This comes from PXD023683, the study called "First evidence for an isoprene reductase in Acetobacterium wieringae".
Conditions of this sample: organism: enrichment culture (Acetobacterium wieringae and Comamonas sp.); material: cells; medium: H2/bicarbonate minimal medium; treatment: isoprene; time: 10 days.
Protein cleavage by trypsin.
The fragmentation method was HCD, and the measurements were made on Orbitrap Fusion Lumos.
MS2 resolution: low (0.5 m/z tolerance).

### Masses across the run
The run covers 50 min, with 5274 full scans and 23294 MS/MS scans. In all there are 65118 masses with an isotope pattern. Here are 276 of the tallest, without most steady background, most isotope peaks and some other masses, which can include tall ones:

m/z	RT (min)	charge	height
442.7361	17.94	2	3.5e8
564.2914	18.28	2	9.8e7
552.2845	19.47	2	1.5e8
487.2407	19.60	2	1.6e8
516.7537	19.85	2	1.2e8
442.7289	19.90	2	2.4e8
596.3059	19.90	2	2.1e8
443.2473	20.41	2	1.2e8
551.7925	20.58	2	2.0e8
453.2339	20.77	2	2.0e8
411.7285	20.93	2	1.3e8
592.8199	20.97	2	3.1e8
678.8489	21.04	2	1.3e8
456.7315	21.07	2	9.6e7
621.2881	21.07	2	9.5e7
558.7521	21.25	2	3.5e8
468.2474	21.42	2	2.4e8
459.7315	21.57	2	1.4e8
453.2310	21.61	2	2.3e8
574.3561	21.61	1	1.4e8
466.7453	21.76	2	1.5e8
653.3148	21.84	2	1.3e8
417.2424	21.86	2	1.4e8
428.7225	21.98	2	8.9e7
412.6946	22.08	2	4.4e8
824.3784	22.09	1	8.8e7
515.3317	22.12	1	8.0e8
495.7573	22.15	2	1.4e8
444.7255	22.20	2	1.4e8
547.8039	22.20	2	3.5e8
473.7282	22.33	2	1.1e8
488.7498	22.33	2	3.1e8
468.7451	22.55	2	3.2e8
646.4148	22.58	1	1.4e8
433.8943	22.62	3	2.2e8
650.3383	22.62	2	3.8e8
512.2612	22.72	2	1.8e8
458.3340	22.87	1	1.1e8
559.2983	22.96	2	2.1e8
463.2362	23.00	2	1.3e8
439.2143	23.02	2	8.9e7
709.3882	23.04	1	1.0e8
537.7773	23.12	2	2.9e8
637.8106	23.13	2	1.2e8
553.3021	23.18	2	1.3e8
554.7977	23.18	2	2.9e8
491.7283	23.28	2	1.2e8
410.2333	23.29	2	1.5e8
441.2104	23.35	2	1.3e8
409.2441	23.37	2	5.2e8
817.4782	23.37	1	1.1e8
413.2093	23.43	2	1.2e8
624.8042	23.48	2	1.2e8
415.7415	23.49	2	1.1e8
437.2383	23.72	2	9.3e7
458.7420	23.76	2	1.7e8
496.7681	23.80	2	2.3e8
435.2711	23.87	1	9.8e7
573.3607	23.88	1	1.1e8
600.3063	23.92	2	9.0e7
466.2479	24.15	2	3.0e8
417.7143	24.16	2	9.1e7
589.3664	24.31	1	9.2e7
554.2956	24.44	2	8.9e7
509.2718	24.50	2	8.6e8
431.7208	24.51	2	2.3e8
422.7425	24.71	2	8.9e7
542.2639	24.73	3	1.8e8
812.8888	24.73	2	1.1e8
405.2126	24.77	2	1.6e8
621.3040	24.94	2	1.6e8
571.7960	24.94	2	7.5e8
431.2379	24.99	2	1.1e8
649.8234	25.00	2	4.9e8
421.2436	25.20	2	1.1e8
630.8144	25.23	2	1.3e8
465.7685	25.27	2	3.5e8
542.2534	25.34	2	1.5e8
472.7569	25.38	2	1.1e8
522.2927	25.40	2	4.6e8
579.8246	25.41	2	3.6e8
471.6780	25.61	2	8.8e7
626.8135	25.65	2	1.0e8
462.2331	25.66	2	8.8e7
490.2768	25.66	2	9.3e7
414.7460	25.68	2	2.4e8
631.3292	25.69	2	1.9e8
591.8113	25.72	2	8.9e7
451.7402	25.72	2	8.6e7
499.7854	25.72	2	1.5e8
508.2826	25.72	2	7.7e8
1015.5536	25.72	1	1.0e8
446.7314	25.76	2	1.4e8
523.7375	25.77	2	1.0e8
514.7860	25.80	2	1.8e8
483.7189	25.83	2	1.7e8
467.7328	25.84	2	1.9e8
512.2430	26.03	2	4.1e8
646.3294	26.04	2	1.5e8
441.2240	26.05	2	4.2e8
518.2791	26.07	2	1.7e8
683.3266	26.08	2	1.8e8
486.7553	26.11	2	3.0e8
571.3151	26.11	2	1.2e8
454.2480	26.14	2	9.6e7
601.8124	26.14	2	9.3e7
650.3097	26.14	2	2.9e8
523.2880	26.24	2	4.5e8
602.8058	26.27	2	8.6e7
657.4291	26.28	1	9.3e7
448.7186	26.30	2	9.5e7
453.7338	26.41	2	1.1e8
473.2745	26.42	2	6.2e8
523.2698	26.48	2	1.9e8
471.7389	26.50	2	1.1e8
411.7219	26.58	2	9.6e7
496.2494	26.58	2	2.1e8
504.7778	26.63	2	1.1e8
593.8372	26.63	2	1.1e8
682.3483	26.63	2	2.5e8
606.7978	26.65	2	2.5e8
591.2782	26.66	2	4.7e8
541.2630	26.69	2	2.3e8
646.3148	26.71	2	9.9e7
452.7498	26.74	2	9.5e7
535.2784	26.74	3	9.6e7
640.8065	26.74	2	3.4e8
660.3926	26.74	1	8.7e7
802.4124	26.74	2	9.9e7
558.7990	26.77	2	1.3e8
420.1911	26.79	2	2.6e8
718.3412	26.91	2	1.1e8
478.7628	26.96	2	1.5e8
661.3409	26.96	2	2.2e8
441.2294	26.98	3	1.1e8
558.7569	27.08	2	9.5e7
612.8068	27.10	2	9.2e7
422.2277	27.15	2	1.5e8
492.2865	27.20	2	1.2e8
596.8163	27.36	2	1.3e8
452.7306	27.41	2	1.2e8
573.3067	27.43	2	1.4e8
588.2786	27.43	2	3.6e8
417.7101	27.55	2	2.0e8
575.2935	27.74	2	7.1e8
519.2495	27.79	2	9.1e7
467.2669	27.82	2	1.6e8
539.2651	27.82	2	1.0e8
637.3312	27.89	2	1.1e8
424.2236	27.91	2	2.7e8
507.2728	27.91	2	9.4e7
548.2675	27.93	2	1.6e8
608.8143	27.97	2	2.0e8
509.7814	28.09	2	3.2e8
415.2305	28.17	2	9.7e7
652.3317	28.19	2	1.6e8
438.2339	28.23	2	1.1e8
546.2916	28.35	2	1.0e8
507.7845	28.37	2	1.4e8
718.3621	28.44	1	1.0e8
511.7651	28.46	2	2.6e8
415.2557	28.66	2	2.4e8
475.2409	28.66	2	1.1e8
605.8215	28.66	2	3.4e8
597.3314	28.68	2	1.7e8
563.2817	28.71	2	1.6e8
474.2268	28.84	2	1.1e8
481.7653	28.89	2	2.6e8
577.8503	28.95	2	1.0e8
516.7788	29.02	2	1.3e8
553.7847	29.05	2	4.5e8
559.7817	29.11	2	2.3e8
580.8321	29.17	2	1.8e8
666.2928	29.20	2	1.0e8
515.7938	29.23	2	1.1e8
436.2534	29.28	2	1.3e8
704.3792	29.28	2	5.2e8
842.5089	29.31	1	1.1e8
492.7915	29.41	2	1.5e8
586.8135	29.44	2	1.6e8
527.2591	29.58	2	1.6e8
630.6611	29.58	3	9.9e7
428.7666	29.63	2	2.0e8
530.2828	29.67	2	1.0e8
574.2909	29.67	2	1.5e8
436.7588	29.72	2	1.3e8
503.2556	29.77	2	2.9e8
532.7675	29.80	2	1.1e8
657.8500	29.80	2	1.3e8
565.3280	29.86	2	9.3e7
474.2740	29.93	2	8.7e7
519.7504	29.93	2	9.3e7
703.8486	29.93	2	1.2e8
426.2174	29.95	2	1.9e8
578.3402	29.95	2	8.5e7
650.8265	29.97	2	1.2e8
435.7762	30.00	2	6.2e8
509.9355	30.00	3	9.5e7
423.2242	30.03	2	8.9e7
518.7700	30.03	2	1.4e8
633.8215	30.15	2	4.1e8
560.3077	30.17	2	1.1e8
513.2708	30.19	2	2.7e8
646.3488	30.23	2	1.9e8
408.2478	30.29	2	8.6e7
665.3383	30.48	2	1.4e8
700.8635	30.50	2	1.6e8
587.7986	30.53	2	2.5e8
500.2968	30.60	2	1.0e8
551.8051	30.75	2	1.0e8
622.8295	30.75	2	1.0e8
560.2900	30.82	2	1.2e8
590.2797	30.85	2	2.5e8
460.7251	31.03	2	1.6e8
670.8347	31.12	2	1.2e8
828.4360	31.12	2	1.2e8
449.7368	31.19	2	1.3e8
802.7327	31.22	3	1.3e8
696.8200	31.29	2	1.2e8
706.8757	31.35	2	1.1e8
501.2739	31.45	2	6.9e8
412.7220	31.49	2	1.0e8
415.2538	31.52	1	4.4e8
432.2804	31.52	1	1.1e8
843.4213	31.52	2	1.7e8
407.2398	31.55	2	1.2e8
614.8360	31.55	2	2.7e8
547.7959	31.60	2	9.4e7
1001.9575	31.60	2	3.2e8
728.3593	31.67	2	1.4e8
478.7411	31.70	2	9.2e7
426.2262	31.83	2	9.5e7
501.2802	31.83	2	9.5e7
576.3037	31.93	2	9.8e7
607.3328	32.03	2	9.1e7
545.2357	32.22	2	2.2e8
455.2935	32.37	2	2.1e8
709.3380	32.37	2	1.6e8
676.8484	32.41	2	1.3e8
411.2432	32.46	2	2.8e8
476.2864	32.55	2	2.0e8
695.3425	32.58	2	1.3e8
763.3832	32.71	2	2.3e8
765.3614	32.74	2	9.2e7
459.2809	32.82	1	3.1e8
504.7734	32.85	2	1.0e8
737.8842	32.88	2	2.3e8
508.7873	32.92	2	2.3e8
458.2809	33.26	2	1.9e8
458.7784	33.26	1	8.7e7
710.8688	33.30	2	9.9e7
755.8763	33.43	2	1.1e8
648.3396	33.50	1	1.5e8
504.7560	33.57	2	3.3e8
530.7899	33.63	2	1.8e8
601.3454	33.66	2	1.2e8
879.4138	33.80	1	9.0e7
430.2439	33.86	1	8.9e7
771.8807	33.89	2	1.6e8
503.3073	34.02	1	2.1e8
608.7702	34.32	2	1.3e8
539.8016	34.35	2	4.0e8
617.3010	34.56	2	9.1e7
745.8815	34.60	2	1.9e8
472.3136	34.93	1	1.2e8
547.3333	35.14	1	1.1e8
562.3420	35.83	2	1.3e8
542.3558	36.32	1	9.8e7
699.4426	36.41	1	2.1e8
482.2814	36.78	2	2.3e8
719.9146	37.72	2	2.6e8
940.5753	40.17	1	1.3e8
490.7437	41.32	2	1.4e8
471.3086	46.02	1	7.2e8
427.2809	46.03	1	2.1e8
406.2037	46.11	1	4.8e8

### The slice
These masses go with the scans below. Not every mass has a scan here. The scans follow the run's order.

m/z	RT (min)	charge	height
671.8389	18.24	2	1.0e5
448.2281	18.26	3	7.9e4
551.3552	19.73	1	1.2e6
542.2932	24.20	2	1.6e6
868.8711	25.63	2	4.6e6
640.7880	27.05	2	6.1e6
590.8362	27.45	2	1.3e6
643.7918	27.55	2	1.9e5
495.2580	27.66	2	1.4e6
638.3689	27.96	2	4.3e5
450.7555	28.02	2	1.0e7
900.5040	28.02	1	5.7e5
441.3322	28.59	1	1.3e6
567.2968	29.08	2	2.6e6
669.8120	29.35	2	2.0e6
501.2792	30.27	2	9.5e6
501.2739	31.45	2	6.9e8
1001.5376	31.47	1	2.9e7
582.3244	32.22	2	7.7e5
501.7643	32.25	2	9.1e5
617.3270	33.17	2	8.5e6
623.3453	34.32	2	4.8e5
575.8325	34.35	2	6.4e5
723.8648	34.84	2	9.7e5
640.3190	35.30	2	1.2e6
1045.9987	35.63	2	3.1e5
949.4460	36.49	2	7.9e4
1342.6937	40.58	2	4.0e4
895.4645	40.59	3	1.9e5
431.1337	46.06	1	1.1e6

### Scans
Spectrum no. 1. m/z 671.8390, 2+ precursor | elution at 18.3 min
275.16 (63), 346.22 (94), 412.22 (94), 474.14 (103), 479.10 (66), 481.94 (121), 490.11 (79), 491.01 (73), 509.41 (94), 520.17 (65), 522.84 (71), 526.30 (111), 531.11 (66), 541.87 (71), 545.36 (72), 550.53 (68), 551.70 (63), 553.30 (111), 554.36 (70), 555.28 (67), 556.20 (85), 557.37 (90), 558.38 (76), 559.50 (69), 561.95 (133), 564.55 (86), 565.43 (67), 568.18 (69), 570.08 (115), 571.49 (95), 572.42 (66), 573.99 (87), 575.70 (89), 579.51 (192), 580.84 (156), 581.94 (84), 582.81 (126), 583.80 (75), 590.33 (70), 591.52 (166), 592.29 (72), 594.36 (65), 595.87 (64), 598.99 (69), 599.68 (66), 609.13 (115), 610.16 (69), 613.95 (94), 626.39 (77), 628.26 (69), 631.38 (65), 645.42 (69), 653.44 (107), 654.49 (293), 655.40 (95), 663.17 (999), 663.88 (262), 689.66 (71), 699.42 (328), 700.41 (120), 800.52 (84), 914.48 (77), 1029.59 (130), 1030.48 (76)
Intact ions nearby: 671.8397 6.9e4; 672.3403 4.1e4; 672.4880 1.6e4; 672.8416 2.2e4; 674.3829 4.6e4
Identified fragments:
- 275.16: y2 +QK
- 346.22: y3 +A
- 474.14: y4 +Q
- 699.42: y6 +PQ
- 800.52: y7 +T
- 914.48: y8 +N
- 1029.59: y9 +D
- 579.51: y10 2+ +K
- 412.22: b4-NH3
- 526.30: b5-NH3
- 626.39: b6-H2O
- 663.17: precursor-H2O 2+
- 700.41: y6 isotope
- 1030.48: y9 isotope
Candidates:
- QGKDNTPQQAQK (confident)

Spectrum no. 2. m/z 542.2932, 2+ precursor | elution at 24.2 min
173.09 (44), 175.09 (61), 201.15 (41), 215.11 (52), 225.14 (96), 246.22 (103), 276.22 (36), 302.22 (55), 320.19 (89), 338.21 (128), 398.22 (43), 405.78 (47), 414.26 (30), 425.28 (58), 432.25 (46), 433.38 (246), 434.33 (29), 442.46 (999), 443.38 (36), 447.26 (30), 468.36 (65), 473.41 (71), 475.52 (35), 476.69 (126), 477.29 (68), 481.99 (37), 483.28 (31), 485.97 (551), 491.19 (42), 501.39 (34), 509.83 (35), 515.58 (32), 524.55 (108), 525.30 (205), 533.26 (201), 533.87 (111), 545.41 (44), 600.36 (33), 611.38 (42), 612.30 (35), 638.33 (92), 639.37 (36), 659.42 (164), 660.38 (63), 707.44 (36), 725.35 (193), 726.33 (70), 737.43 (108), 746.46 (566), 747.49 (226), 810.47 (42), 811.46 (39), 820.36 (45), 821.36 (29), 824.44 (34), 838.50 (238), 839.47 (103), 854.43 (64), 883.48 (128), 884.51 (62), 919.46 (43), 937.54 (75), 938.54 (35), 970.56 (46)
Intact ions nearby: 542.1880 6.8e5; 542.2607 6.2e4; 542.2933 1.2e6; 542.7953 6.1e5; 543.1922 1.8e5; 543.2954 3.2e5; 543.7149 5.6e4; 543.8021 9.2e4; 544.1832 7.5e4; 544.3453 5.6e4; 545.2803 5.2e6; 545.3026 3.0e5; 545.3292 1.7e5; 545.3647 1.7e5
Identified fragments:
- 246.22: y2 +VK
- 473.41: y5 +GGL
- 659.42: y7 +DA
- 746.46: y8 +S
- 883.48: y9 +H
- 442.46: y9 2+
- 970.56: y10 +S
- 485.97: y10 2+
- 201.15: b2 +LS
- 338.21: b3 +H
- 425.28: b4 +S
- 611.38: b6 +DA
- 725.35: b8 +GG
- 838.50: b9 +L
- 937.54: b10 +V
- 433.38: y9-H2O 2+
- 320.19: b3-H2O
- 707.44: b8-H2O
- 820.36: b9-H2O
- 919.46: b10-H2O
- 173.09: a2
- 810.47: a9
- 533.26: precursor-H2O 2+
- 660.38: y7 isotope
- 726.33: b8 isotope
- 747.49: y8 isotope
- 821.36: b9-H2O isotope
- 839.47: b9 isotope
- 884.51: y9 isotope
- 938.54: b10 isotope
Candidates:
- LSHSDAGGLVK (confident)

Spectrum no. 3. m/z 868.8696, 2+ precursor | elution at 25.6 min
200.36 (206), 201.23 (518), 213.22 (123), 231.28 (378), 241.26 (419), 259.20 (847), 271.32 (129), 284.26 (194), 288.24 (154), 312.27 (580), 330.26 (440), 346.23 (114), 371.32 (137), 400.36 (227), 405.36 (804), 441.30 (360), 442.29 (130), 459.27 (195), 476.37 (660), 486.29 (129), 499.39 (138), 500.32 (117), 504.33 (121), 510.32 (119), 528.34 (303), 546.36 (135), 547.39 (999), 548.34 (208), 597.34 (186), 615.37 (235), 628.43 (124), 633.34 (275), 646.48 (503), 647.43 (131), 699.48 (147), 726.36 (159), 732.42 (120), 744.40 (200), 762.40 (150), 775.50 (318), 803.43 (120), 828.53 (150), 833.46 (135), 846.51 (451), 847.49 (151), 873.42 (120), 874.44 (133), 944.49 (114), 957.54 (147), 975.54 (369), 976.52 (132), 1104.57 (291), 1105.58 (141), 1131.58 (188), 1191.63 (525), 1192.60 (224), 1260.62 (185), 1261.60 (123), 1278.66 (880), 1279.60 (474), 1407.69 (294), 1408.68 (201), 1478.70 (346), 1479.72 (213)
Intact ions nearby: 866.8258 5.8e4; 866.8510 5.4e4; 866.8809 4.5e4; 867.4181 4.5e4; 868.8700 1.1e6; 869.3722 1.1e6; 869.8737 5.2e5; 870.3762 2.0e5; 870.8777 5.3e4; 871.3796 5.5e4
Identified fragments:
- 405.36: y3 +KEE
- 476.37: y4 +A
- 547.39: y5 +A
- 646.48: y6 +V
- 775.50: y7 +E
- 846.51: y8 +A
- 975.54: y9 +E
- 1104.57: y10 +E
- 1191.63: y11 +S
- 1278.66: y12 +S
- 1407.69: y13 +E
- 1478.70: y14 +A
- 259.20: b2 +EE
- 330.26: b3 +A
- 459.27: b4 +E
- 546.36: b5 +S
- 633.34: b6 +S
- 762.40: b7 +E
- 628.43: y6-H2O
- 828.53: y8-H2O
- 957.54: y9-H2O
- 1260.62: y12-H2O
- 241.26: b2-H2O
- 312.27: b3-H2O
- 441.30: b4-H2O
- 528.34: b5-H2O
- 615.37: b6-H2O
- 744.40: b7-H2O
- 873.42: b8-H2O
- 944.49: b9-H2O
- 231.28: a2
- 442.29: b4-H2O isotope
- 548.34: y5 isotope
- 647.43: y6 isotope
- 847.49: y8 isotope
- 976.52: y9 isotope
- 1105.58: y10 isotope
- 1192.60: y11 isotope
- 1279.60: y12 isotope
- 1408.68: y13 isotope
- 1479.72: y14 isotope
Candidates:
- EEAESSEEAEVAAKEE (confident)

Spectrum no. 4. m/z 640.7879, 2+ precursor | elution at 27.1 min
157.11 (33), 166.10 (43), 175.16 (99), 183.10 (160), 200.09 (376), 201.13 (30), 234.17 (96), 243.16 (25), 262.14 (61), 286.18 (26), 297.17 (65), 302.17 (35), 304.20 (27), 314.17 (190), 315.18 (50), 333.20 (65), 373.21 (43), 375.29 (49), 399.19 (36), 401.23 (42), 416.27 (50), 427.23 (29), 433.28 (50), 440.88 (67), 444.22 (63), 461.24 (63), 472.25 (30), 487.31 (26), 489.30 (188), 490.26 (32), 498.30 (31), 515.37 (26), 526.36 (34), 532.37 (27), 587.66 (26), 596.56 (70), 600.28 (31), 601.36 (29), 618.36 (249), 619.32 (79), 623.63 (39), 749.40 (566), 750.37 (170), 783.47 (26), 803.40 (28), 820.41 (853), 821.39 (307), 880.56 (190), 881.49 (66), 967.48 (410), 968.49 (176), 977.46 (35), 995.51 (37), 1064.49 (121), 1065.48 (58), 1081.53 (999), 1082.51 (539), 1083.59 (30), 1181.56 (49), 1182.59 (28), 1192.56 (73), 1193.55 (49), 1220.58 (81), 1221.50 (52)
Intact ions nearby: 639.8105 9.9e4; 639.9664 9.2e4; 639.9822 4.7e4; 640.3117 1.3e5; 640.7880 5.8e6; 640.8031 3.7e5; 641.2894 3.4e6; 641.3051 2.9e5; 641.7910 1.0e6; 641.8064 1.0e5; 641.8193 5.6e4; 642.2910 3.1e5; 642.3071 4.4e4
Identified fragments:
- 175.16: y1 +R
- 304.20: y2 +E
- 375.29: y3 +A
- 489.30: y4 +N
- 618.36: y5 +E
- 749.40: y6 +M
- 820.41: y7 +A
- 967.48: y8 +F
- 1081.53: y9 +N
- 200.09: b2 +AQ
- 314.17: b3 +N
- 461.24: b4 +F
- 532.37: b5 +A
- 977.46: b9
- 157.11: y1-H2O
- 472.25: y4-NH3
- 600.28: y5-H2O
- 803.40: y7-NH3
- 1064.49: y9-NH3
- 1192.56: y10-NH3
- 183.10: b2-NH3
- 297.17: b3-NH3
- 444.22: b4-NH3
- 515.37: b5-NH3
- 433.28: a4
- 490.26: y4 isotope
- 619.32: y5 isotope
- 750.37: y6 isotope
- 821.39: y7 isotope
- 968.49: y8 isotope
- 1065.48: y9-NH3 isotope
- 1082.51: y9 isotope
- 1193.55: y10-NH3 isotope
Candidates:
- AQNFAMENAER (confident)

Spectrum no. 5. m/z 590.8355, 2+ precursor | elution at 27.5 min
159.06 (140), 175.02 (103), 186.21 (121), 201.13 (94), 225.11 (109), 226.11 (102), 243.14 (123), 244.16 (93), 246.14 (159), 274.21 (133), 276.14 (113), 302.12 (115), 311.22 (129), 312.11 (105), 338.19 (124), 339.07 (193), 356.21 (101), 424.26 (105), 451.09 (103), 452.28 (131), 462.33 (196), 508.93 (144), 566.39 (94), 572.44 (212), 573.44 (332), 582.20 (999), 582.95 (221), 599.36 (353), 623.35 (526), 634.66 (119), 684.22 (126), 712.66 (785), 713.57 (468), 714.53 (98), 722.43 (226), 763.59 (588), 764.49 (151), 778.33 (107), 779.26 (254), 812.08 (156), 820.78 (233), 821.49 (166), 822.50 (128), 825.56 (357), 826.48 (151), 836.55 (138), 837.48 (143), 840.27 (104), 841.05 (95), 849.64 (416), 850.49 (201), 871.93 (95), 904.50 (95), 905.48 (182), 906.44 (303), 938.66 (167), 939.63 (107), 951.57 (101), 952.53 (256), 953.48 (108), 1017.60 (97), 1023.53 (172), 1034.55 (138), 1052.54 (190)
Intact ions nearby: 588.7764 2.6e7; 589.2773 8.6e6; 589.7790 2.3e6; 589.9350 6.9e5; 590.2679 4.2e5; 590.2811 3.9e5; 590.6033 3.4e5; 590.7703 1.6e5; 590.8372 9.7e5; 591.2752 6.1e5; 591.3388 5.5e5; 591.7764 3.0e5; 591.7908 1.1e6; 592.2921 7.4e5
Identified fragments:
- 276.14: y2 +EK
- 462.33: y4 +SV
- 599.36: y5 +H
- 712.66: y6 +I
- 825.56: y7 +I
- 938.66: y8 +I
- 1052.54: y9 +N
- 243.14: b2 +QN
- 356.21: b3 +I
- 905.48: b8
- 1034.55: b9 +E
- 225.11: b2-H2O
- 338.19: b3-H2O
- 452.28: b4-NH3
- 1017.60: b9-NH3
- 582.20: precursor-H2O 2+
- 713.57: y6 isotope
- 826.48: y7 isotope
- 939.63: y8 isotope
Candidates:
- QNIIIHSVEK (confident)

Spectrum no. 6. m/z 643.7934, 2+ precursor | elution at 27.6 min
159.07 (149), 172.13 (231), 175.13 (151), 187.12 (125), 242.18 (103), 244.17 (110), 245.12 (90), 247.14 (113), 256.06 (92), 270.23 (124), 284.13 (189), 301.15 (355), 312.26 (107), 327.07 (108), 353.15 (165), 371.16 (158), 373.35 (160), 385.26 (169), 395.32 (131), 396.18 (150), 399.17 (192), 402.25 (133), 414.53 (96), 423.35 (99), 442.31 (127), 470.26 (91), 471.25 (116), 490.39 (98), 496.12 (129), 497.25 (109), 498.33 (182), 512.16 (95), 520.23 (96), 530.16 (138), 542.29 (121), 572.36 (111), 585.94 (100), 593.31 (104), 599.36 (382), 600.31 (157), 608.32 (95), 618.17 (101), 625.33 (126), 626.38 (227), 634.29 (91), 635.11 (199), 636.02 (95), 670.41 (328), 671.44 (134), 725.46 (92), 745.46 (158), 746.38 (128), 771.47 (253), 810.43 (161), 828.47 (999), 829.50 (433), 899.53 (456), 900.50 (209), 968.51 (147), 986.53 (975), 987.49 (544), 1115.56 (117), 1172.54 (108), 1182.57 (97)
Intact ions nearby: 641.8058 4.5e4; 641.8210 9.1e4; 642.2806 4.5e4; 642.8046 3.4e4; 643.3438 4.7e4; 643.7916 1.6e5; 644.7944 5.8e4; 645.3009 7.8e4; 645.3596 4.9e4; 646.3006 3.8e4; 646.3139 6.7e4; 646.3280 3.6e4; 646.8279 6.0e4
Identified fragments:
- 175.13: y1 +R
- 395.32: y3 +GY
- 542.29: y4 +F
- 599.36: y5 +G
- 670.41: y6 +A
- 771.47: y7 +T
- 828.47: y8 +G
- 899.53: y9 +A
- 986.53: y10 +S
- 1115.56: y11 +E
- 1172.54: y12 +G
- 172.13: b2 +NG
- 301.15: b3 +E
- 745.46: b9
- 810.43: y8-H2O
- 968.51: y10-H2O
- 284.13: b3-NH3
- 371.16: b4-NH3
- 442.31: b5-NH3
- 498.33: b6-H2O
- 635.11: precursor-H2O 2+
- 671.44: y6 isotope
- 829.50: y8 isotope
- 900.50: y9 isotope
- 987.49: y10 isotope
Candidates:
- NGESAGTAGFGYR (confident)

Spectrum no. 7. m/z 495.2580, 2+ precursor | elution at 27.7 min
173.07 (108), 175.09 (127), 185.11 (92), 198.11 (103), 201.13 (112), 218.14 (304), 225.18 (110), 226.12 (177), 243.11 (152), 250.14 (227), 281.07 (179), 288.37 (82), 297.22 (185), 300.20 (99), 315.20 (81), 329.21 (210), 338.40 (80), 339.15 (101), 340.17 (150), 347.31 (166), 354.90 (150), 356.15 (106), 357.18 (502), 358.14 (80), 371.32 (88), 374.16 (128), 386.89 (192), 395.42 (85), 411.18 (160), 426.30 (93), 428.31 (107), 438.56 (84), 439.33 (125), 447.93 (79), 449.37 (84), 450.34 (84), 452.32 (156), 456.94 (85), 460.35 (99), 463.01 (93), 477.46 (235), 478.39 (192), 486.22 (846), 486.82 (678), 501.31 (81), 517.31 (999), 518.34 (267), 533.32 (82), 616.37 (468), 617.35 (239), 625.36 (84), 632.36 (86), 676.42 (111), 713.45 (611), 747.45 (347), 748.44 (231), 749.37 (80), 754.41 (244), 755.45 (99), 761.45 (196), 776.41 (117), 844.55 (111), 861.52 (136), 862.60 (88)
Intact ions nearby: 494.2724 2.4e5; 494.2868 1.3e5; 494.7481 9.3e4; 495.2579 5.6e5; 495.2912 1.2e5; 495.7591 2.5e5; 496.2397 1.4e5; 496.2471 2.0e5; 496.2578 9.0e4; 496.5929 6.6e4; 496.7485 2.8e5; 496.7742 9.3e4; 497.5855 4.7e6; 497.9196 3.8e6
Identified fragments:
- 218.14: y2 +AK
- 347.31: y3 +E
- 460.35: y4 +L
- 517.31: y5 +G
- 616.37: y6 +V
- 747.45: y7 +M
- 861.52: y8 +N
- 243.11: b2 +QN
- 374.16: b3 +M
- 201.13: y2-NH3
- 329.21: y3-H2O
- 225.18: b2-H2O
- 226.12: b2-NH3
- 357.18: b3-NH3
- 625.36: b6-H2O
- 486.22: precursor-H2O 2+
- 358.14: b3-NH3 isotope
- 518.34: y5 isotope
- 617.35: y6 isotope
- 862.60: y8 isotope
Candidates:
- QNMVGLEAK (confident)

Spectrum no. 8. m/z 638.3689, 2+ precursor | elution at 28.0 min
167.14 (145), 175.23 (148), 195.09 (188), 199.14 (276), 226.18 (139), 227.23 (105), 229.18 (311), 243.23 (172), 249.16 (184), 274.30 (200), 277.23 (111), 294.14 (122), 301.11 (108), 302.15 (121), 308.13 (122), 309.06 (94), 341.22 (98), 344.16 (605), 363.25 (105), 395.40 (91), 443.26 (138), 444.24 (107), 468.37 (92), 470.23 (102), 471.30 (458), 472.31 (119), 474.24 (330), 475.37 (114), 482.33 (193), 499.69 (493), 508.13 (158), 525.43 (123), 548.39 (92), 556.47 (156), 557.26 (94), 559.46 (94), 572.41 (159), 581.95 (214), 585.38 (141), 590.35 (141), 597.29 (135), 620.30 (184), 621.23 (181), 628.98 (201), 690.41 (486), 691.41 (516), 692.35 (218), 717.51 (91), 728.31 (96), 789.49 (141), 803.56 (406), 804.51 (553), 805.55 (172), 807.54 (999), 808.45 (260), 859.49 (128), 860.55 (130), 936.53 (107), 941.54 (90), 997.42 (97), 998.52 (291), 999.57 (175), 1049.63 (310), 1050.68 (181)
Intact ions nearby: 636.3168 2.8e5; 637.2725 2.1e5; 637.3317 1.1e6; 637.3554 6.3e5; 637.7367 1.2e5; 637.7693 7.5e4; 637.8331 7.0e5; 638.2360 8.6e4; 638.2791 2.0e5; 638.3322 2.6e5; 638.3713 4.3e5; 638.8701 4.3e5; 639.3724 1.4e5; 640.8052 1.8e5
Identified fragments:
- 482.33: y4
- 597.29: y5 +D
- 807.54: y7 +PL
- 468.37: y8 2+ +K
- 1049.63: y9 +N
- 525.43: y9 2+
- 581.95: y10 2+ +L
- 341.22: b3 +ILN
- 302.15: y3-NH3
- 789.49: y7-H2O
- 548.39: b5-H2O
- 199.14: a2
- 808.45: y7 isotope
- 1050.68: y9 isotope
Candidates:
- ILNKPLDYTAK (confident)

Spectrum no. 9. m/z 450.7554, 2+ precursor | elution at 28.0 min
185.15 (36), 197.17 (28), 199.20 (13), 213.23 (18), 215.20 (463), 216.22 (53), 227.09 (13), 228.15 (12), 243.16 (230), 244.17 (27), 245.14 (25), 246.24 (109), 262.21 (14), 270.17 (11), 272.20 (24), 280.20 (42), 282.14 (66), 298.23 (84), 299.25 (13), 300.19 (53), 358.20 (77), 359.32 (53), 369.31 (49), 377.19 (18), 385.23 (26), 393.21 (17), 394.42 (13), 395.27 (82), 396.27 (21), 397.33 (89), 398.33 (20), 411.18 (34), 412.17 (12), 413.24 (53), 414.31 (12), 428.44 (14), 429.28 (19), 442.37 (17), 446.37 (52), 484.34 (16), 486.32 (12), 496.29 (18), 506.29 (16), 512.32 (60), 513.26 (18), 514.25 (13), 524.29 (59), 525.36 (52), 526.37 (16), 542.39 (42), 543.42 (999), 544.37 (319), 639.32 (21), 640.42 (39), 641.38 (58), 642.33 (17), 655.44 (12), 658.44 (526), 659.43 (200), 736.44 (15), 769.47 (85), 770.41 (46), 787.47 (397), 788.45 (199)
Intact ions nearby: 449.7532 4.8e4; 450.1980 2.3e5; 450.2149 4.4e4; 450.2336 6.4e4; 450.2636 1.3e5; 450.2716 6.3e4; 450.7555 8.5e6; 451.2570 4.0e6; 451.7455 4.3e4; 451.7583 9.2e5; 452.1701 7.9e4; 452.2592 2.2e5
Identified fragments:
- 246.24: y2 +VK
- 359.32: y3 +I
- 446.37: y4 +S
- 543.42: y5 +P
- 272.20: y5 2+
- 658.44: y6 +D
- 787.47: y7 +E
- 243.16: b2 +LE
- 358.20: b3 +D
- 542.39: b5 +PS
- 640.42: y6-H2O
- 641.38: y6-NH3
- 769.47: y7-H2O
- 524.29: b5-H2O
- 215.20: a2
- 544.37: y5 isotope
- 642.33: y6-NH3 isotope
- 659.43: y6 isotope
- 788.45: y7 isotope
Candidates:
- LEDPSIVK (confident)

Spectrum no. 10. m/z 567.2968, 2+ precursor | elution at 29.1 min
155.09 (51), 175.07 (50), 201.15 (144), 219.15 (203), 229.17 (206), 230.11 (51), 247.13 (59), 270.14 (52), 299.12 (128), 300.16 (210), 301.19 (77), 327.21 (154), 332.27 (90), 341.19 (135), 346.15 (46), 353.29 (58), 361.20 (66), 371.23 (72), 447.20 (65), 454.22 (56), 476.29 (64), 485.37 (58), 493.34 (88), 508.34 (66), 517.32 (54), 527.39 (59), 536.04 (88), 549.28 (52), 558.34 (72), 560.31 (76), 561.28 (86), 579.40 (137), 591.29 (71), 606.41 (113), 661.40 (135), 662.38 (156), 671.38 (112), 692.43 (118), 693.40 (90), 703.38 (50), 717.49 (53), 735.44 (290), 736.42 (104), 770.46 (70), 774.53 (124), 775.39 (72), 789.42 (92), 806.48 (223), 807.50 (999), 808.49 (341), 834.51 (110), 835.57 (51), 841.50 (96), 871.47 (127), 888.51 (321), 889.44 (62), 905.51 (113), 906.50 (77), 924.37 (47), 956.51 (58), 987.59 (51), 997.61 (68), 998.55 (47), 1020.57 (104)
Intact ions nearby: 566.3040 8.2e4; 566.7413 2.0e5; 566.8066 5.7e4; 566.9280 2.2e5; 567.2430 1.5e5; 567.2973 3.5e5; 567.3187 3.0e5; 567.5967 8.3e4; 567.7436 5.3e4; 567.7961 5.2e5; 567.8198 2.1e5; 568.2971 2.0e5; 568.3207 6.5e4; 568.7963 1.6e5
Identified fragments:
- 346.15: y3 +QAK
- 493.34: y4 +M(ox)
- 606.41: y5 +L
- 735.44: y6 +E
- 834.51: y7 +V
- 905.51: y8 +A
- 1020.57: y9 +D
- 229.17: b2 +LD
- 300.16: b3 +A
- 987.59: b9
- 476.29: y4-NH3
- 717.49: y6-H2O
- 770.46: b7-H2O
- 371.23: a4
- 201.15: a2 or y2-NH3
- 888.51: y8-NH3 or a8
- 558.34: precursor-H2O 2+
- 736.42: y6 isotope
- 835.57: y7 isotope
- 906.50: y8 isotope
Candidates:
- LDAVELM(ox)QAK (confident)

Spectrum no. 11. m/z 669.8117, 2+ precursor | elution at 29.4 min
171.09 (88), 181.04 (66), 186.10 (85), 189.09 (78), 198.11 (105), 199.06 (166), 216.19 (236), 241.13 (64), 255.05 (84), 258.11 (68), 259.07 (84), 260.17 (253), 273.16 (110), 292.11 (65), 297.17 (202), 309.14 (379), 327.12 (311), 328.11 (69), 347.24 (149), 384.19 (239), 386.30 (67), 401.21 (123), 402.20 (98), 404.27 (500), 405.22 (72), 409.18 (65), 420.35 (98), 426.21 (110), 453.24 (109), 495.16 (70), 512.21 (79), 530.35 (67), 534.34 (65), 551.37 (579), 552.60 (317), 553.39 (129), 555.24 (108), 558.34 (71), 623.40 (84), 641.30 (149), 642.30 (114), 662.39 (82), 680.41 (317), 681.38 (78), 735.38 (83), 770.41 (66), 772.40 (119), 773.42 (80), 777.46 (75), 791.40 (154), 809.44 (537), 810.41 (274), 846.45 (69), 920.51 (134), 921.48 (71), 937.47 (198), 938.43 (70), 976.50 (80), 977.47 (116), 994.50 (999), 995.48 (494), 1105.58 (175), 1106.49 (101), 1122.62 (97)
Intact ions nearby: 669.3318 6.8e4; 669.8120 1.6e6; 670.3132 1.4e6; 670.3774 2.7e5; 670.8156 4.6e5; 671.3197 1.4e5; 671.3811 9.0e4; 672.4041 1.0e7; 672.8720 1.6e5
Identified fragments:
- 260.17: y2 +KL
- 347.24: y3 +S
- 404.27: y4 +G
- 551.37: y5 +F
- 680.41: y6 +E
- 809.44: y7 +E
- 937.47: y8 +Q
- 994.50: y9 +G
- 1122.62: y10 +Q
- 402.20: b4
- 530.35: b5 +Q
- 386.30: y4-H2O
- 534.34: y5-NH3
- 662.39: y6-H2O
- 791.40: y7-H2O
- 920.51: y8-NH3
- 976.50: y9-H2O
- 977.47: y9-NH3
- 1105.58: y10-NH3
- 199.06: b2-H2O
- 327.12: b3-H2O
- 384.19: b4-H2O
- 512.21: b5-H2O
- 641.30: b6-H2O
- 770.41: b7-H2O
- 189.09: a2
- 681.38: y6 isotope
- 810.41: y7 isotope
- 921.48: y8-NH3 isotope
- 938.43: y8 isotope
- 995.48: y9 isotope
- 1106.49: y10-NH3 isotope
Candidates:
- ESQGQEEFGSKL (confident)

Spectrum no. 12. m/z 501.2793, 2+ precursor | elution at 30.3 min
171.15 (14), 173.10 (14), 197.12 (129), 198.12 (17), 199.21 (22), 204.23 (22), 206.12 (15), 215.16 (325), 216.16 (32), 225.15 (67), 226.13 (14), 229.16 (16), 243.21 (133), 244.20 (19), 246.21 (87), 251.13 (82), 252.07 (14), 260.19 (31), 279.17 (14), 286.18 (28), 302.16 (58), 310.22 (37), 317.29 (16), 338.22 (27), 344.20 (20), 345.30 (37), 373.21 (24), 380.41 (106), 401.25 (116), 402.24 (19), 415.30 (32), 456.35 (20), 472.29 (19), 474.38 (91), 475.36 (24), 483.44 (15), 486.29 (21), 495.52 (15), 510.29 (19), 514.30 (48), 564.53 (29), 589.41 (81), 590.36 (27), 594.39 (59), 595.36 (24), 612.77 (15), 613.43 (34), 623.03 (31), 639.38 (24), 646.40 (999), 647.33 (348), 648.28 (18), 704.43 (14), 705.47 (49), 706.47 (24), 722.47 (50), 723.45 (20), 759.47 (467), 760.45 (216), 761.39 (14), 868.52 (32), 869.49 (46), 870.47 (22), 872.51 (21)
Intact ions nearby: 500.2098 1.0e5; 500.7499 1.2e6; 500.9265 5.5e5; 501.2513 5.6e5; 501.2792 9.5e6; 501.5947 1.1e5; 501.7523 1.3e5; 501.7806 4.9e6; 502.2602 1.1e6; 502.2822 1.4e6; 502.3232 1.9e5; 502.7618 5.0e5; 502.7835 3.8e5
Identified fragments:
- 246.21: y2 +VK
- 345.30: y3 +V
- 474.38: y4 +E
- 589.41: y5 +D
- 646.40: y6 +G
- 759.47: y7 +I
- 380.41: y7 2+
- 872.51: y8 +L
- 243.21: b2 +EL
- 456.35: y4-H2O
- 225.15: b2-H2O
- 338.22: b3-H2O
- 639.38: b6-H2O
- 215.16: a2
- 475.36: y4 isotope
- 590.36: y5 isotope
- 647.33: y6 isotope
- 760.45: y7 isotope
Candidates:
- ELIGDEVVK (confident)

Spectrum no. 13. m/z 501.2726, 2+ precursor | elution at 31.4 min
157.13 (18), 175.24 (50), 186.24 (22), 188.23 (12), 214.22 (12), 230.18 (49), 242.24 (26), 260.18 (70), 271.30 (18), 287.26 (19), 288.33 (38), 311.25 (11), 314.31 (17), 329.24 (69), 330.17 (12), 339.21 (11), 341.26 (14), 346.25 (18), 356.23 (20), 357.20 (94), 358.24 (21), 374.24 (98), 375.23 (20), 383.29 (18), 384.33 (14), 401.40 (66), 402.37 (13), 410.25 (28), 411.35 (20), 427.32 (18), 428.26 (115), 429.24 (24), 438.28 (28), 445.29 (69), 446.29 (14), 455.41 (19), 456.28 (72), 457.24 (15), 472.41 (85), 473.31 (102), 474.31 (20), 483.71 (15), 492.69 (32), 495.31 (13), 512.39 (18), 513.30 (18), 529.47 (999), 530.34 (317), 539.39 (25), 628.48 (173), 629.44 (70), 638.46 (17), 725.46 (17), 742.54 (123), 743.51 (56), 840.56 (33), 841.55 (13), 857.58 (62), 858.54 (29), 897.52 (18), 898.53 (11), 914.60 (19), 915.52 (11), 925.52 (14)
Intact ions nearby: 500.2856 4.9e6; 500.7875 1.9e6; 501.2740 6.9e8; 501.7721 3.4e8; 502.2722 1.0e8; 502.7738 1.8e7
Identified fragments:
- 175.24: y1 +R
- 288.33: y2 +L
- 401.40: y3 +L
- 472.41: y4 +A
- 529.47: y5 +G
- 628.48: y6 +V
- 742.54: y7 +N
- 857.58: y8 +D
- 260.18: b3 +SGD
- 374.24: b4 +N
- 473.31: b5 +V
- 840.56: y8-NH3
- 242.24: b3-H2O
- 357.20: b4-NH3
- 456.28: b5-NH3
- 445.29: a5
- 358.24: b4-NH3 isotope
- 375.23: b4 isotope
- 402.37: y3 isotope
- 457.24: b5-NH3 isotope
- 474.31: b5 isotope
- 629.44: y6 isotope
- 743.51: y7 isotope
- 841.55: y8-NH3 isotope
- 858.54: y8 isotope
Candidates:
- SGDNVGALLR (confident)

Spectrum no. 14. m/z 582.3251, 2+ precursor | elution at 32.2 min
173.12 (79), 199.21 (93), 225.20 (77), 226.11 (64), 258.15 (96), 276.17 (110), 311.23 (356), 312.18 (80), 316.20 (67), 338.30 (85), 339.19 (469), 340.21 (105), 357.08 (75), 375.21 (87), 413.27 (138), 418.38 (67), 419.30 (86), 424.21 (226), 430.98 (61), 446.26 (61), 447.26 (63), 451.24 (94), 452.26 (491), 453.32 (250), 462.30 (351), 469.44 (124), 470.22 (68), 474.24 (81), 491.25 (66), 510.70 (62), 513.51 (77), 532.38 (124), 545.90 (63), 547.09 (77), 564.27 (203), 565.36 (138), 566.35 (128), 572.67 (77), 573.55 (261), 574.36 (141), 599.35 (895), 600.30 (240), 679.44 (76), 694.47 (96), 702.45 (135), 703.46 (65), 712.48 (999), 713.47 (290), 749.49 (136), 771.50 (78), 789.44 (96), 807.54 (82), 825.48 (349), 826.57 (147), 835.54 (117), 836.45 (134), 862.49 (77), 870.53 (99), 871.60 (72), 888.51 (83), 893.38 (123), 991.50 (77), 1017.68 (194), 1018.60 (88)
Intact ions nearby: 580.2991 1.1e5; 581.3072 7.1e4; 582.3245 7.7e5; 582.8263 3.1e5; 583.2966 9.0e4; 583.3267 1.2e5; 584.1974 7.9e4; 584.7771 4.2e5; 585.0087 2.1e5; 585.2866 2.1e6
Against scan 5, this peptide measures about 17.02 Da lighter. Recurring here: scan 5's y2, y4, y5, y6 and y7. Moved by the same mass: that scan's b2 to 226.11, b3 to 339.19, b8 to 888.51, b9 to 1017.68.
Identified fragments:
- 276.17: y2 +EK
- 375.21: y3 +V
- 462.30: y4 +S
- 599.35: y5 +H
- 712.48: y6 +I
- 825.48: y7 +I
- 413.27: y7 2+
- 226.11: b2 +(pyro)-QN
- 339.19: b3 +I
- 452.26: b4 +I
- 702.45: b6 +IH
- 789.44: b7 +S
- 888.51: b8 +V
- 1017.68: b9 +E
- 258.15: y2-H2O
- 694.47: y6-H2O
- 807.54: y7-H2O
- 771.50: b7-H2O
- 870.53: b8-H2O
- 311.23: a3
- 424.21: a4
- 573.55: precursor-H2O 2+
- 600.30: y5 isotope
- 703.46: b6 isotope
- 713.47: y6 isotope
- 826.57: y7 isotope
- 1018.60: b9 isotope
Candidates:
- (pyro)-QNIIIHSVEK (confident)

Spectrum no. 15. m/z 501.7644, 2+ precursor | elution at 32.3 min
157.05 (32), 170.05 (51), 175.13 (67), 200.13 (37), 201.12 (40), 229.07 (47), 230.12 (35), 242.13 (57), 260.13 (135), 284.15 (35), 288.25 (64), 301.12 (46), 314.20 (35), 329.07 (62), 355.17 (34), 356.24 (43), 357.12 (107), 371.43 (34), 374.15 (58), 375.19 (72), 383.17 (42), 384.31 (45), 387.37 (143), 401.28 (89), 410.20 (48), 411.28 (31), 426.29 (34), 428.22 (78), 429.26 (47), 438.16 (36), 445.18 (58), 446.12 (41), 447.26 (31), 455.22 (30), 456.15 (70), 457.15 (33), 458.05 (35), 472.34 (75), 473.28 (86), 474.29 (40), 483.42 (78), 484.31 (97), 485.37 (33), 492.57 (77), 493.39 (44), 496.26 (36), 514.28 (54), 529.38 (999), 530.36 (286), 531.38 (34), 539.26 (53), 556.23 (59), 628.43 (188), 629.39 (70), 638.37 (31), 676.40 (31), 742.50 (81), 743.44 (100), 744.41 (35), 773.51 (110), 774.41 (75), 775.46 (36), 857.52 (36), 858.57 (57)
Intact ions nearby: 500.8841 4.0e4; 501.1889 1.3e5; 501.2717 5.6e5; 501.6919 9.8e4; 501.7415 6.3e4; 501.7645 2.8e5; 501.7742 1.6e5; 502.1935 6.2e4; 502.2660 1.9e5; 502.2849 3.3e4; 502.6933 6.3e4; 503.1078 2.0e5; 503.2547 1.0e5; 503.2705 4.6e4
Compared with scan 13, the neutral mass is about 0.98 Da heavier. The peaks in common include scan 13's b3, y1, y2, y3, y4, y5 and y6.
Identified fragments:
- 175.13: y1 +R
- 288.25: y2 +L
- 401.28: y3 +L
- 472.34: y4 +A
- 529.38: y5 +G
- 628.43: y6 +V
- 743.44: y7 +N(deam)
- 858.57: y8 +D
- 260.13: b3 +SGD
- 375.19: b4 +N(deam)
- 384.31: y3-NH3
- 242.13: b3-H2O
- 357.12: b4-H2O
- 456.15: b5-H2O
- 514.28: b6-NH3
- 530.36: y5 isotope
- 629.39: y6 isotope
- 744.41: y7 isotope
Candidates:
- SGDN(deam)VGALLR (probable)

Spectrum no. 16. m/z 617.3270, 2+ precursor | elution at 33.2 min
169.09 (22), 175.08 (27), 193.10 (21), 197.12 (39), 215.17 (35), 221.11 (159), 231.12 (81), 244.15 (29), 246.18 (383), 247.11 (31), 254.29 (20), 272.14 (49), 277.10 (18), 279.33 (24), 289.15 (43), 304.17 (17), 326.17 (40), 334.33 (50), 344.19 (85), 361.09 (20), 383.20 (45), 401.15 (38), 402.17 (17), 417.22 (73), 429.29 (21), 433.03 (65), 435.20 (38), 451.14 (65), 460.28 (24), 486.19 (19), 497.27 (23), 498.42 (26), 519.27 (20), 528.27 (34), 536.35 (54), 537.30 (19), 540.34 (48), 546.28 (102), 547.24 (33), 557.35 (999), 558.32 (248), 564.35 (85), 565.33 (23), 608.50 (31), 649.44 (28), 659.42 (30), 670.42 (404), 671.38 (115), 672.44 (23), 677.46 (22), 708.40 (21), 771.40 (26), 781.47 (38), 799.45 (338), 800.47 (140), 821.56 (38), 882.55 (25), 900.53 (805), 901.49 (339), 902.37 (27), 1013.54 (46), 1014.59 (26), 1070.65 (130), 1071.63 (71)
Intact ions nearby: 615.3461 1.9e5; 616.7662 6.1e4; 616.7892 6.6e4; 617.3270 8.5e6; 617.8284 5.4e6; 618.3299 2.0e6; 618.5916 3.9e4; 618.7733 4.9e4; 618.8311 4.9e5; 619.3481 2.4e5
Identified fragments:
- 175.08: y1 +R
- 246.18: y2 +A
- 460.28: y4 +VD
- 557.35: y5 +P
- 279.33: y5 2+
- 670.42: y6 +I
- 799.45: y7 +E
- 900.53: y8 +T
- 1013.54: y9 +I
- 1070.65: y10 +G
- 221.11: b2 +YG
- 334.33: b3 +I
- 435.20: b4 +T
- 564.35: b5 +E
- 677.46: b6 +I
- 344.19: y3-NH3
- 540.34: y5-NH3
- 781.47: y7-H2O
- 882.55: y8-H2O
- 417.22: b4-H2O
- 546.28: b5-H2O
- 659.42: b6-H2O
- 193.10: a2
- 608.50: precursor-H2O 2+
- 547.24: b5-H2O isotope
- 558.32: y5 isotope
- 565.33: b5 isotope
- 671.38: y6 isotope
- 800.47: y7 isotope
- 901.49: y8 isotope
- 1014.59: y9 isotope
- 1071.63: y10 isotope
Candidates:
- YGITEIPVDAR (confident)

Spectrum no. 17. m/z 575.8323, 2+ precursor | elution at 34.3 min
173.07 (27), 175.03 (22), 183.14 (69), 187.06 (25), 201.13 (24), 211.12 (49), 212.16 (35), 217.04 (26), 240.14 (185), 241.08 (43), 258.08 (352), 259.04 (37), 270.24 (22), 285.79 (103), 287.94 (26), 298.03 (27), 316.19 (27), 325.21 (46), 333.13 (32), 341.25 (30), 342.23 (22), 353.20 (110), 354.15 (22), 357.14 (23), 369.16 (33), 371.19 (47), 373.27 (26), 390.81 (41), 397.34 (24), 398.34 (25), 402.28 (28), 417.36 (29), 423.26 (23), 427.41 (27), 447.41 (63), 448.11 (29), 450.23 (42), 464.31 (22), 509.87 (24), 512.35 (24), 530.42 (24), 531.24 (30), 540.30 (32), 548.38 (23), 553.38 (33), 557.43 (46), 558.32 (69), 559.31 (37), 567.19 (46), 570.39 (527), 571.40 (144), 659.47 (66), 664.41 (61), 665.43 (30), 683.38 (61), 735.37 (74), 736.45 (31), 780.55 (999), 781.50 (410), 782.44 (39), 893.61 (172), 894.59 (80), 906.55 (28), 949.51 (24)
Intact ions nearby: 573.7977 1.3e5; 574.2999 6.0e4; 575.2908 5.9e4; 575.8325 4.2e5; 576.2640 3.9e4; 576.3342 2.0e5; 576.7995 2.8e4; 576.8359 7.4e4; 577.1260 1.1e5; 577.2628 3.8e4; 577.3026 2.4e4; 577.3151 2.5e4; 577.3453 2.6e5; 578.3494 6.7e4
Identified fragments:
- 175.03: y1 +R
- 570.39: y6
- 285.79: y6 2+
- 683.38: y7 +L
- 780.55: y8 +P
- 893.61: y9 +L
- 258.08: b2 +EQ
- 371.19: b3 +L
- 735.37: b7
- 398.34: y4-H2O
- 240.14: b2-H2O
- 353.20: b3-H2O
- 450.23: b4-H2O
- 571.40: y6 isotope
- 736.45: b7 isotope
- 781.50: y8 isotope
- 894.59: y9 isotope
Candidates:
- EQLPLPGAIGR (confident)

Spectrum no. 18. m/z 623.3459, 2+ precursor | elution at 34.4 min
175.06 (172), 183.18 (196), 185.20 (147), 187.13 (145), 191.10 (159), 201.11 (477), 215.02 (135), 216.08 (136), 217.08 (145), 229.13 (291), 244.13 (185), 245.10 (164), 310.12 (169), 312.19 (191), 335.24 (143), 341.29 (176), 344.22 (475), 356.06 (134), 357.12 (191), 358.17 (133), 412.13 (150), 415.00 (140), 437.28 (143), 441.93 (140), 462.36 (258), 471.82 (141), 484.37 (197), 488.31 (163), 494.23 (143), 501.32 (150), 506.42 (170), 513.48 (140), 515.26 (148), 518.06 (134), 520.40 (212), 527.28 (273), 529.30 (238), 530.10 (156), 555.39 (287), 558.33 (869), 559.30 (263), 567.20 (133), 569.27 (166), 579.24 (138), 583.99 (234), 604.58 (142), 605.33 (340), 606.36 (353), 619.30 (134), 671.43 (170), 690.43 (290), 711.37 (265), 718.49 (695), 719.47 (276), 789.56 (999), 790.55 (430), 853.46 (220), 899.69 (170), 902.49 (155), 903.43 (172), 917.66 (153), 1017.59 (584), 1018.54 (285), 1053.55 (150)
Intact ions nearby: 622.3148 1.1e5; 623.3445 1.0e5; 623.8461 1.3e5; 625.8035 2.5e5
Identified fragments:
- 175.06: y1 +R
- 484.37: y4 +PLV
- 555.39: y5 +A
- 718.49: y6 +Y
- 789.56: y7 +A
- 902.49: y8 +I
- 1017.59: y9 +D
- 229.13: b2 +VE
- 344.22: b3 +D
- 1053.55: b10-H2O
- 201.11: a2
- 719.47: y6 isotope
- 790.55: y7 isotope
- 1018.54: y9 isotope
Candidates:
- VEDIAYAPLVR (probable)

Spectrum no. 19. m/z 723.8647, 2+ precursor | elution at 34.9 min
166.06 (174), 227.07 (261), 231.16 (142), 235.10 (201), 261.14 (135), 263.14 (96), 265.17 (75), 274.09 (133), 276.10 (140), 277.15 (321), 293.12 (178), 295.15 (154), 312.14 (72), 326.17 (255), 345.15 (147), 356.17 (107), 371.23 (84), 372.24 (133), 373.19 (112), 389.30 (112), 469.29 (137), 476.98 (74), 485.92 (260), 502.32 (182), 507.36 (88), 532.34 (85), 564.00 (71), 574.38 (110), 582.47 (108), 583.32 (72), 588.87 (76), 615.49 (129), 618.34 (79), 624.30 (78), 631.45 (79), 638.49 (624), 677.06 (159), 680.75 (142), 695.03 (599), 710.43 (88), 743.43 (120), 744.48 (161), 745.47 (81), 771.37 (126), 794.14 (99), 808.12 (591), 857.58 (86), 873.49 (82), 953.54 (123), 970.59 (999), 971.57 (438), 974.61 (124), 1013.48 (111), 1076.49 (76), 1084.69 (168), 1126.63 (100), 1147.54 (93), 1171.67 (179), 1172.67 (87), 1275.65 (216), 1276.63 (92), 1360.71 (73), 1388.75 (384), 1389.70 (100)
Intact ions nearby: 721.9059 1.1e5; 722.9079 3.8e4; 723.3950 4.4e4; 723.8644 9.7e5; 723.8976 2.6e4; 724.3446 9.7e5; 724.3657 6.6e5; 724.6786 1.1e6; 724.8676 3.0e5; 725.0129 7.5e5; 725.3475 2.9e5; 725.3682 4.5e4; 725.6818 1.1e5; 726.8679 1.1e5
Identified fragments:
- 261.14: y2 +NK
- 389.30: y3 +Q
- 502.32: y4 +L
- 615.49: y5 +L
- 744.48: y6 +E
- 873.49: y7 +E
- 970.59: y8 +P
- 485.92: y8 2+
- 1084.69: y9 +N
- 1171.67: y10 +S
- 276.10: b3 +GAF
- 574.38: b6 +SNP
- 371.23: y3-H2O
- 372.24: y3-NH3
- 953.54: y8-NH3
- 476.98: y8-H2O 2+
- 345.15: b4-H2O
- 745.47: y6 isotope
- 971.57: y8 isotope
- 1172.67: y10 isotope
Candidates:
- GAFSNPEELLQNK (confident)

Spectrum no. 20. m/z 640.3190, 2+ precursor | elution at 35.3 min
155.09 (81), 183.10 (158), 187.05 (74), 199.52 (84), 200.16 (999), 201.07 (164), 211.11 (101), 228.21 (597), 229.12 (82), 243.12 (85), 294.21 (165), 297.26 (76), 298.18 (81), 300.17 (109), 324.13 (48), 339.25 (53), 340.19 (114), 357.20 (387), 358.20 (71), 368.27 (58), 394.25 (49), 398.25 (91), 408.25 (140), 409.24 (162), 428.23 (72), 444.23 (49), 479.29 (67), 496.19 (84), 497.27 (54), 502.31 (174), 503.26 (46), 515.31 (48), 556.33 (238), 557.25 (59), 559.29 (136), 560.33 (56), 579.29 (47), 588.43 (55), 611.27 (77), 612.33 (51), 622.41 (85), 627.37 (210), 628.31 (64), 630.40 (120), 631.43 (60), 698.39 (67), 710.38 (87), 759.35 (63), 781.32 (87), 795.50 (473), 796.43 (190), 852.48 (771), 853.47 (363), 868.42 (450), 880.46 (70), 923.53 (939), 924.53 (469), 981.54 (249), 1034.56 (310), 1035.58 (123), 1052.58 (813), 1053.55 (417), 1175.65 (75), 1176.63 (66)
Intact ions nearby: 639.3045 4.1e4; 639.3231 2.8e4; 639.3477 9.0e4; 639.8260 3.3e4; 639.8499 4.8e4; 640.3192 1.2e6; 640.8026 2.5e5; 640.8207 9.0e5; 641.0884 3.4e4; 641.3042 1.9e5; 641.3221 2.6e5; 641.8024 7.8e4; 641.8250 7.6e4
Identified fragments:
- 294.21: y2 +FK
- 409.24: y3 +D
- 556.33: y4 +F
- 627.37: y5 +A
- 698.39: y6 +A
- 795.50: y7 +P
- 398.25: y7 2+
- 852.48: y8 +G
- 923.53: y9 +A
- 1052.58: y10 +E
- 228.21: b2 +NL
- 357.20: b3 +E
- 428.23: b4 +A
- 211.11: b2-NH3
- 339.25: b3-H2O
- 340.19: b3-NH3
- 200.16: a2
- 358.20: b3 isotope
- 557.25: y4 isotope
- 628.31: y5 isotope
- 796.43: y7 isotope
- 853.47: y8 isotope
- 924.53: y9 isotope
- 1053.55: y10 isotope
Candidates:
- NLEAGPAAFDFK (confident)

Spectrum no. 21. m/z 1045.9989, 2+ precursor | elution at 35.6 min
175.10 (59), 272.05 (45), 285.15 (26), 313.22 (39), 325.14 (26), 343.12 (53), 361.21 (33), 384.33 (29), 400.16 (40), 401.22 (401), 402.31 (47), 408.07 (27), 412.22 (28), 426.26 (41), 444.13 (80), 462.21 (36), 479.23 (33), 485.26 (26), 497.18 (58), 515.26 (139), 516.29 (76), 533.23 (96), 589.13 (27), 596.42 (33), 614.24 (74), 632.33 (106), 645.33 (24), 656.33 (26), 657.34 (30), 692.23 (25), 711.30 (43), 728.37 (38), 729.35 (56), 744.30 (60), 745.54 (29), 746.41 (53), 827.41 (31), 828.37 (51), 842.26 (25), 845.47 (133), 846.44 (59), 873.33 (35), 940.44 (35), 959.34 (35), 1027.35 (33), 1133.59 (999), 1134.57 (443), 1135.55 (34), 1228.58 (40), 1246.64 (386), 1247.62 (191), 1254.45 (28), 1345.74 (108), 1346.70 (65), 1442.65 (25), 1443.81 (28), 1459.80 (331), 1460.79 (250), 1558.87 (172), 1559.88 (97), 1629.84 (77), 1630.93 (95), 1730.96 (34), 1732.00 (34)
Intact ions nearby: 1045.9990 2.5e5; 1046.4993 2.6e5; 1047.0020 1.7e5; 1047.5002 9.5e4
Identified fragments:
- 401.22: y3 +PER
- 516.29: y4 +D
- 645.33: y5 +E
- 744.30: y6 +V
- 873.33: y7 +E
- 1133.59: y9 +PY
- 1246.64: y10 +I
- 1345.74: y11 +V
- 1459.80: y12 +N
- 1558.87: y13 +V
- 1629.84: y14 +A
- 1730.96: y15 +T
- 361.21: b4
- 462.21: b5 +T
- 533.23: b6 +A
- 632.33: b7 +V
- 746.41: b8 +N
- 845.47: b9 +V
- 1228.58: y10-H2O
- 1442.65: y12-NH3
- 272.05: b3-H2O
- 343.12: b4-H2O
- 444.13: b5-H2O
- 515.26: b6-H2O
- 614.24: b7-H2O
- 728.37: b8-H2O
- 729.35: b8-NH3
- 827.41: b9-H2O
- 828.37: b9-NH3
- 940.44: b10-H2O
- 402.31: y3 isotope
- 846.44: b9 isotope
- 1134.57: y9 isotope
- 1247.62: y10 isotope
- 1346.70: y11 isotope
- 1460.79: y12 isotope
- 1559.88: y13 isotope
- 1630.93: y14 isotope
- 1732.00: y15 isotope
Candidates:
- DSSATAVNVIPYEVEDPER (confident)

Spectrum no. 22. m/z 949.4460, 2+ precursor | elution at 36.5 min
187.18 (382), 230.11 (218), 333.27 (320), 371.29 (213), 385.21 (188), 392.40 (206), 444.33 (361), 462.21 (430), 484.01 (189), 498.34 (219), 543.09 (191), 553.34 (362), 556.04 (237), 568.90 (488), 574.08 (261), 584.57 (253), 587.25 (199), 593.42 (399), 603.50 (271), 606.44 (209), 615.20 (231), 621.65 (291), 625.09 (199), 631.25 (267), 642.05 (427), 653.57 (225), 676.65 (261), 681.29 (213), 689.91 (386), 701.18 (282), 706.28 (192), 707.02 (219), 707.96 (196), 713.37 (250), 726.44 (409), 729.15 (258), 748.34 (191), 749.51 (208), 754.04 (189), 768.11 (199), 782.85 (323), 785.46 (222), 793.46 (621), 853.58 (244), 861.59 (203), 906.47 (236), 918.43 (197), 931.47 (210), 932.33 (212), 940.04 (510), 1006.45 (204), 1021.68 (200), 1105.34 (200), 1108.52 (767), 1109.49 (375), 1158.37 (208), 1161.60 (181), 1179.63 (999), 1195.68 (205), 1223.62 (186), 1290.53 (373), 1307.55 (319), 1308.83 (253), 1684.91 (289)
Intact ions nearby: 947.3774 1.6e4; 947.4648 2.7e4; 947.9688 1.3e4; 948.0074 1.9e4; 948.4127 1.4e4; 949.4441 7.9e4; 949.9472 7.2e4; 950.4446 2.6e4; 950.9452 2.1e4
Identified fragments:
- 333.27: y3 +GEK
- 462.21: y4 +E
- 593.42: y5 +M
- 706.28: y6 +L
- 793.46: y7 +S
- 906.47: y8 +L
- 1021.68: y9 +D
- 1108.52: y10 +S
- 1179.63: y11 +A
- 1307.55: y12 +Q
- 444.33: b4
- 1105.34: b10
- 1161.60: y11-H2O
- 187.18: a2
- 940.04: precursor-H2O 2+
- 1109.49: y10 isotope
Candidates:
- TLDNFQASDLSLMEGEK (confident)

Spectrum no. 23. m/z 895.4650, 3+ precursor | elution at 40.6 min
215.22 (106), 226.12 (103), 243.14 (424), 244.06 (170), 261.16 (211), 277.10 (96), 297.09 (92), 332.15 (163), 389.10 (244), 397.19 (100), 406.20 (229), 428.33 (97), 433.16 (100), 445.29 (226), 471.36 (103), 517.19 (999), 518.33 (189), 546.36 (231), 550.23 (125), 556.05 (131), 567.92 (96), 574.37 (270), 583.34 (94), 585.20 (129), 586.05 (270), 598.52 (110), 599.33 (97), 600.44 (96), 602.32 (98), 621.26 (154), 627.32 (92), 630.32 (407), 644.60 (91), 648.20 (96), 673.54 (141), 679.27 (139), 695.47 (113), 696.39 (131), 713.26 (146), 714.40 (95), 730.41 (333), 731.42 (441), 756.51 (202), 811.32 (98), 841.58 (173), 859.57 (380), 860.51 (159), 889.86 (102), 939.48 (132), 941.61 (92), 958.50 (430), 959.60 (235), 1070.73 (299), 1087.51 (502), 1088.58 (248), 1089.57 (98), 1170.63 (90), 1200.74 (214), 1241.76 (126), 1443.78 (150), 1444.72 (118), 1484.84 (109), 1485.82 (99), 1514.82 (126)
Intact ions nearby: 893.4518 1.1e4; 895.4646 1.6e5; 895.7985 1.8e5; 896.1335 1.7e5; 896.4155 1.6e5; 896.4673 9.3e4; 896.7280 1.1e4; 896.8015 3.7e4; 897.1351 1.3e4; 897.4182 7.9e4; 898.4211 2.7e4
Identified fragments:
- 261.16: y2 +NK
- 332.15: y3 +A
- 445.29: y4 +L
- 574.37: y5 +E
- 673.54: y6 +V
- 730.41: y7 +G
- 859.57: y8 +E
- 958.50: y9 +V
- 1087.51: y10 +E
- 1200.74: y11 +L
- 1443.78: y14 +GGE
- 1514.82: y15 +A
- 546.36: b5
- 756.51: b7 +PL
- 1170.63: b12
- 1241.76: b13 +A
- 621.26: b13 2+
- 1484.84: b16 +GGE
- 243.14: y2-H2O
- 889.86: precursor-H2O 3+
- 860.51: y8 isotope
- 959.60: y9 isotope
- 1088.58: y10 isotope
- 1444.72: y14 isotope
- 1485.82: b16 isotope
Candidates:
- IGVFEPLTGANAAGGELEVEGVELANK (confident)

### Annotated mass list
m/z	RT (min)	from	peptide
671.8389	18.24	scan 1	QGKDNTPQQAQK
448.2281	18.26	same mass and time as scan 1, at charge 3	QGKDNTPQQAQK
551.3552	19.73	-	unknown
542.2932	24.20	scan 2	LSHSDAGGLVK
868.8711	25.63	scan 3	EEAESSEEAEVAAKEE
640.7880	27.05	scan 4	AQNFAMENAER
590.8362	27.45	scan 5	QNIIIHSVEK
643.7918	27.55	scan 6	NGESAGTAGFGYR
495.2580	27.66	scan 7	QNMVGLEAK
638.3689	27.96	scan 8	ILNKPLDYTAK
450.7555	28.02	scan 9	LEDPSIVK
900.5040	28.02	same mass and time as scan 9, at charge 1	LEDPSIVK
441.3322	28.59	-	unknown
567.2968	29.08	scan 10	LDAVELM(ox)QAK
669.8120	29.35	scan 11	ESQGQEEFGSKL
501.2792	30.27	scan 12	ELIGDEVVK
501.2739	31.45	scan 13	SGDNVGALLR
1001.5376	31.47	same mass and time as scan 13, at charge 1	SGDNVGALLR
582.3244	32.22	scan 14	(pyro)-QNIIIHSVEK
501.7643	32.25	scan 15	SGDN(deam)VGALLR
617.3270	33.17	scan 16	YGITEIPVDAR
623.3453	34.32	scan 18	VEDIAYAPLVR
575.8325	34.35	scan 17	EQLPLPGAIGR
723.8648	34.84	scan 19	GAFSNPEELLQNK
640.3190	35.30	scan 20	NLEAGPAAFDFK
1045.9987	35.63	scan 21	DSSATAVNVIPYEVEDPER
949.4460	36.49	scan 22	TLDNFQASDLSLMEGEK
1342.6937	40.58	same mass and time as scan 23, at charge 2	IGVFEPLTGANAAGGELEVEGVELANK
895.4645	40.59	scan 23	IGVFEPLTGANAAGGELEVEGVELANK
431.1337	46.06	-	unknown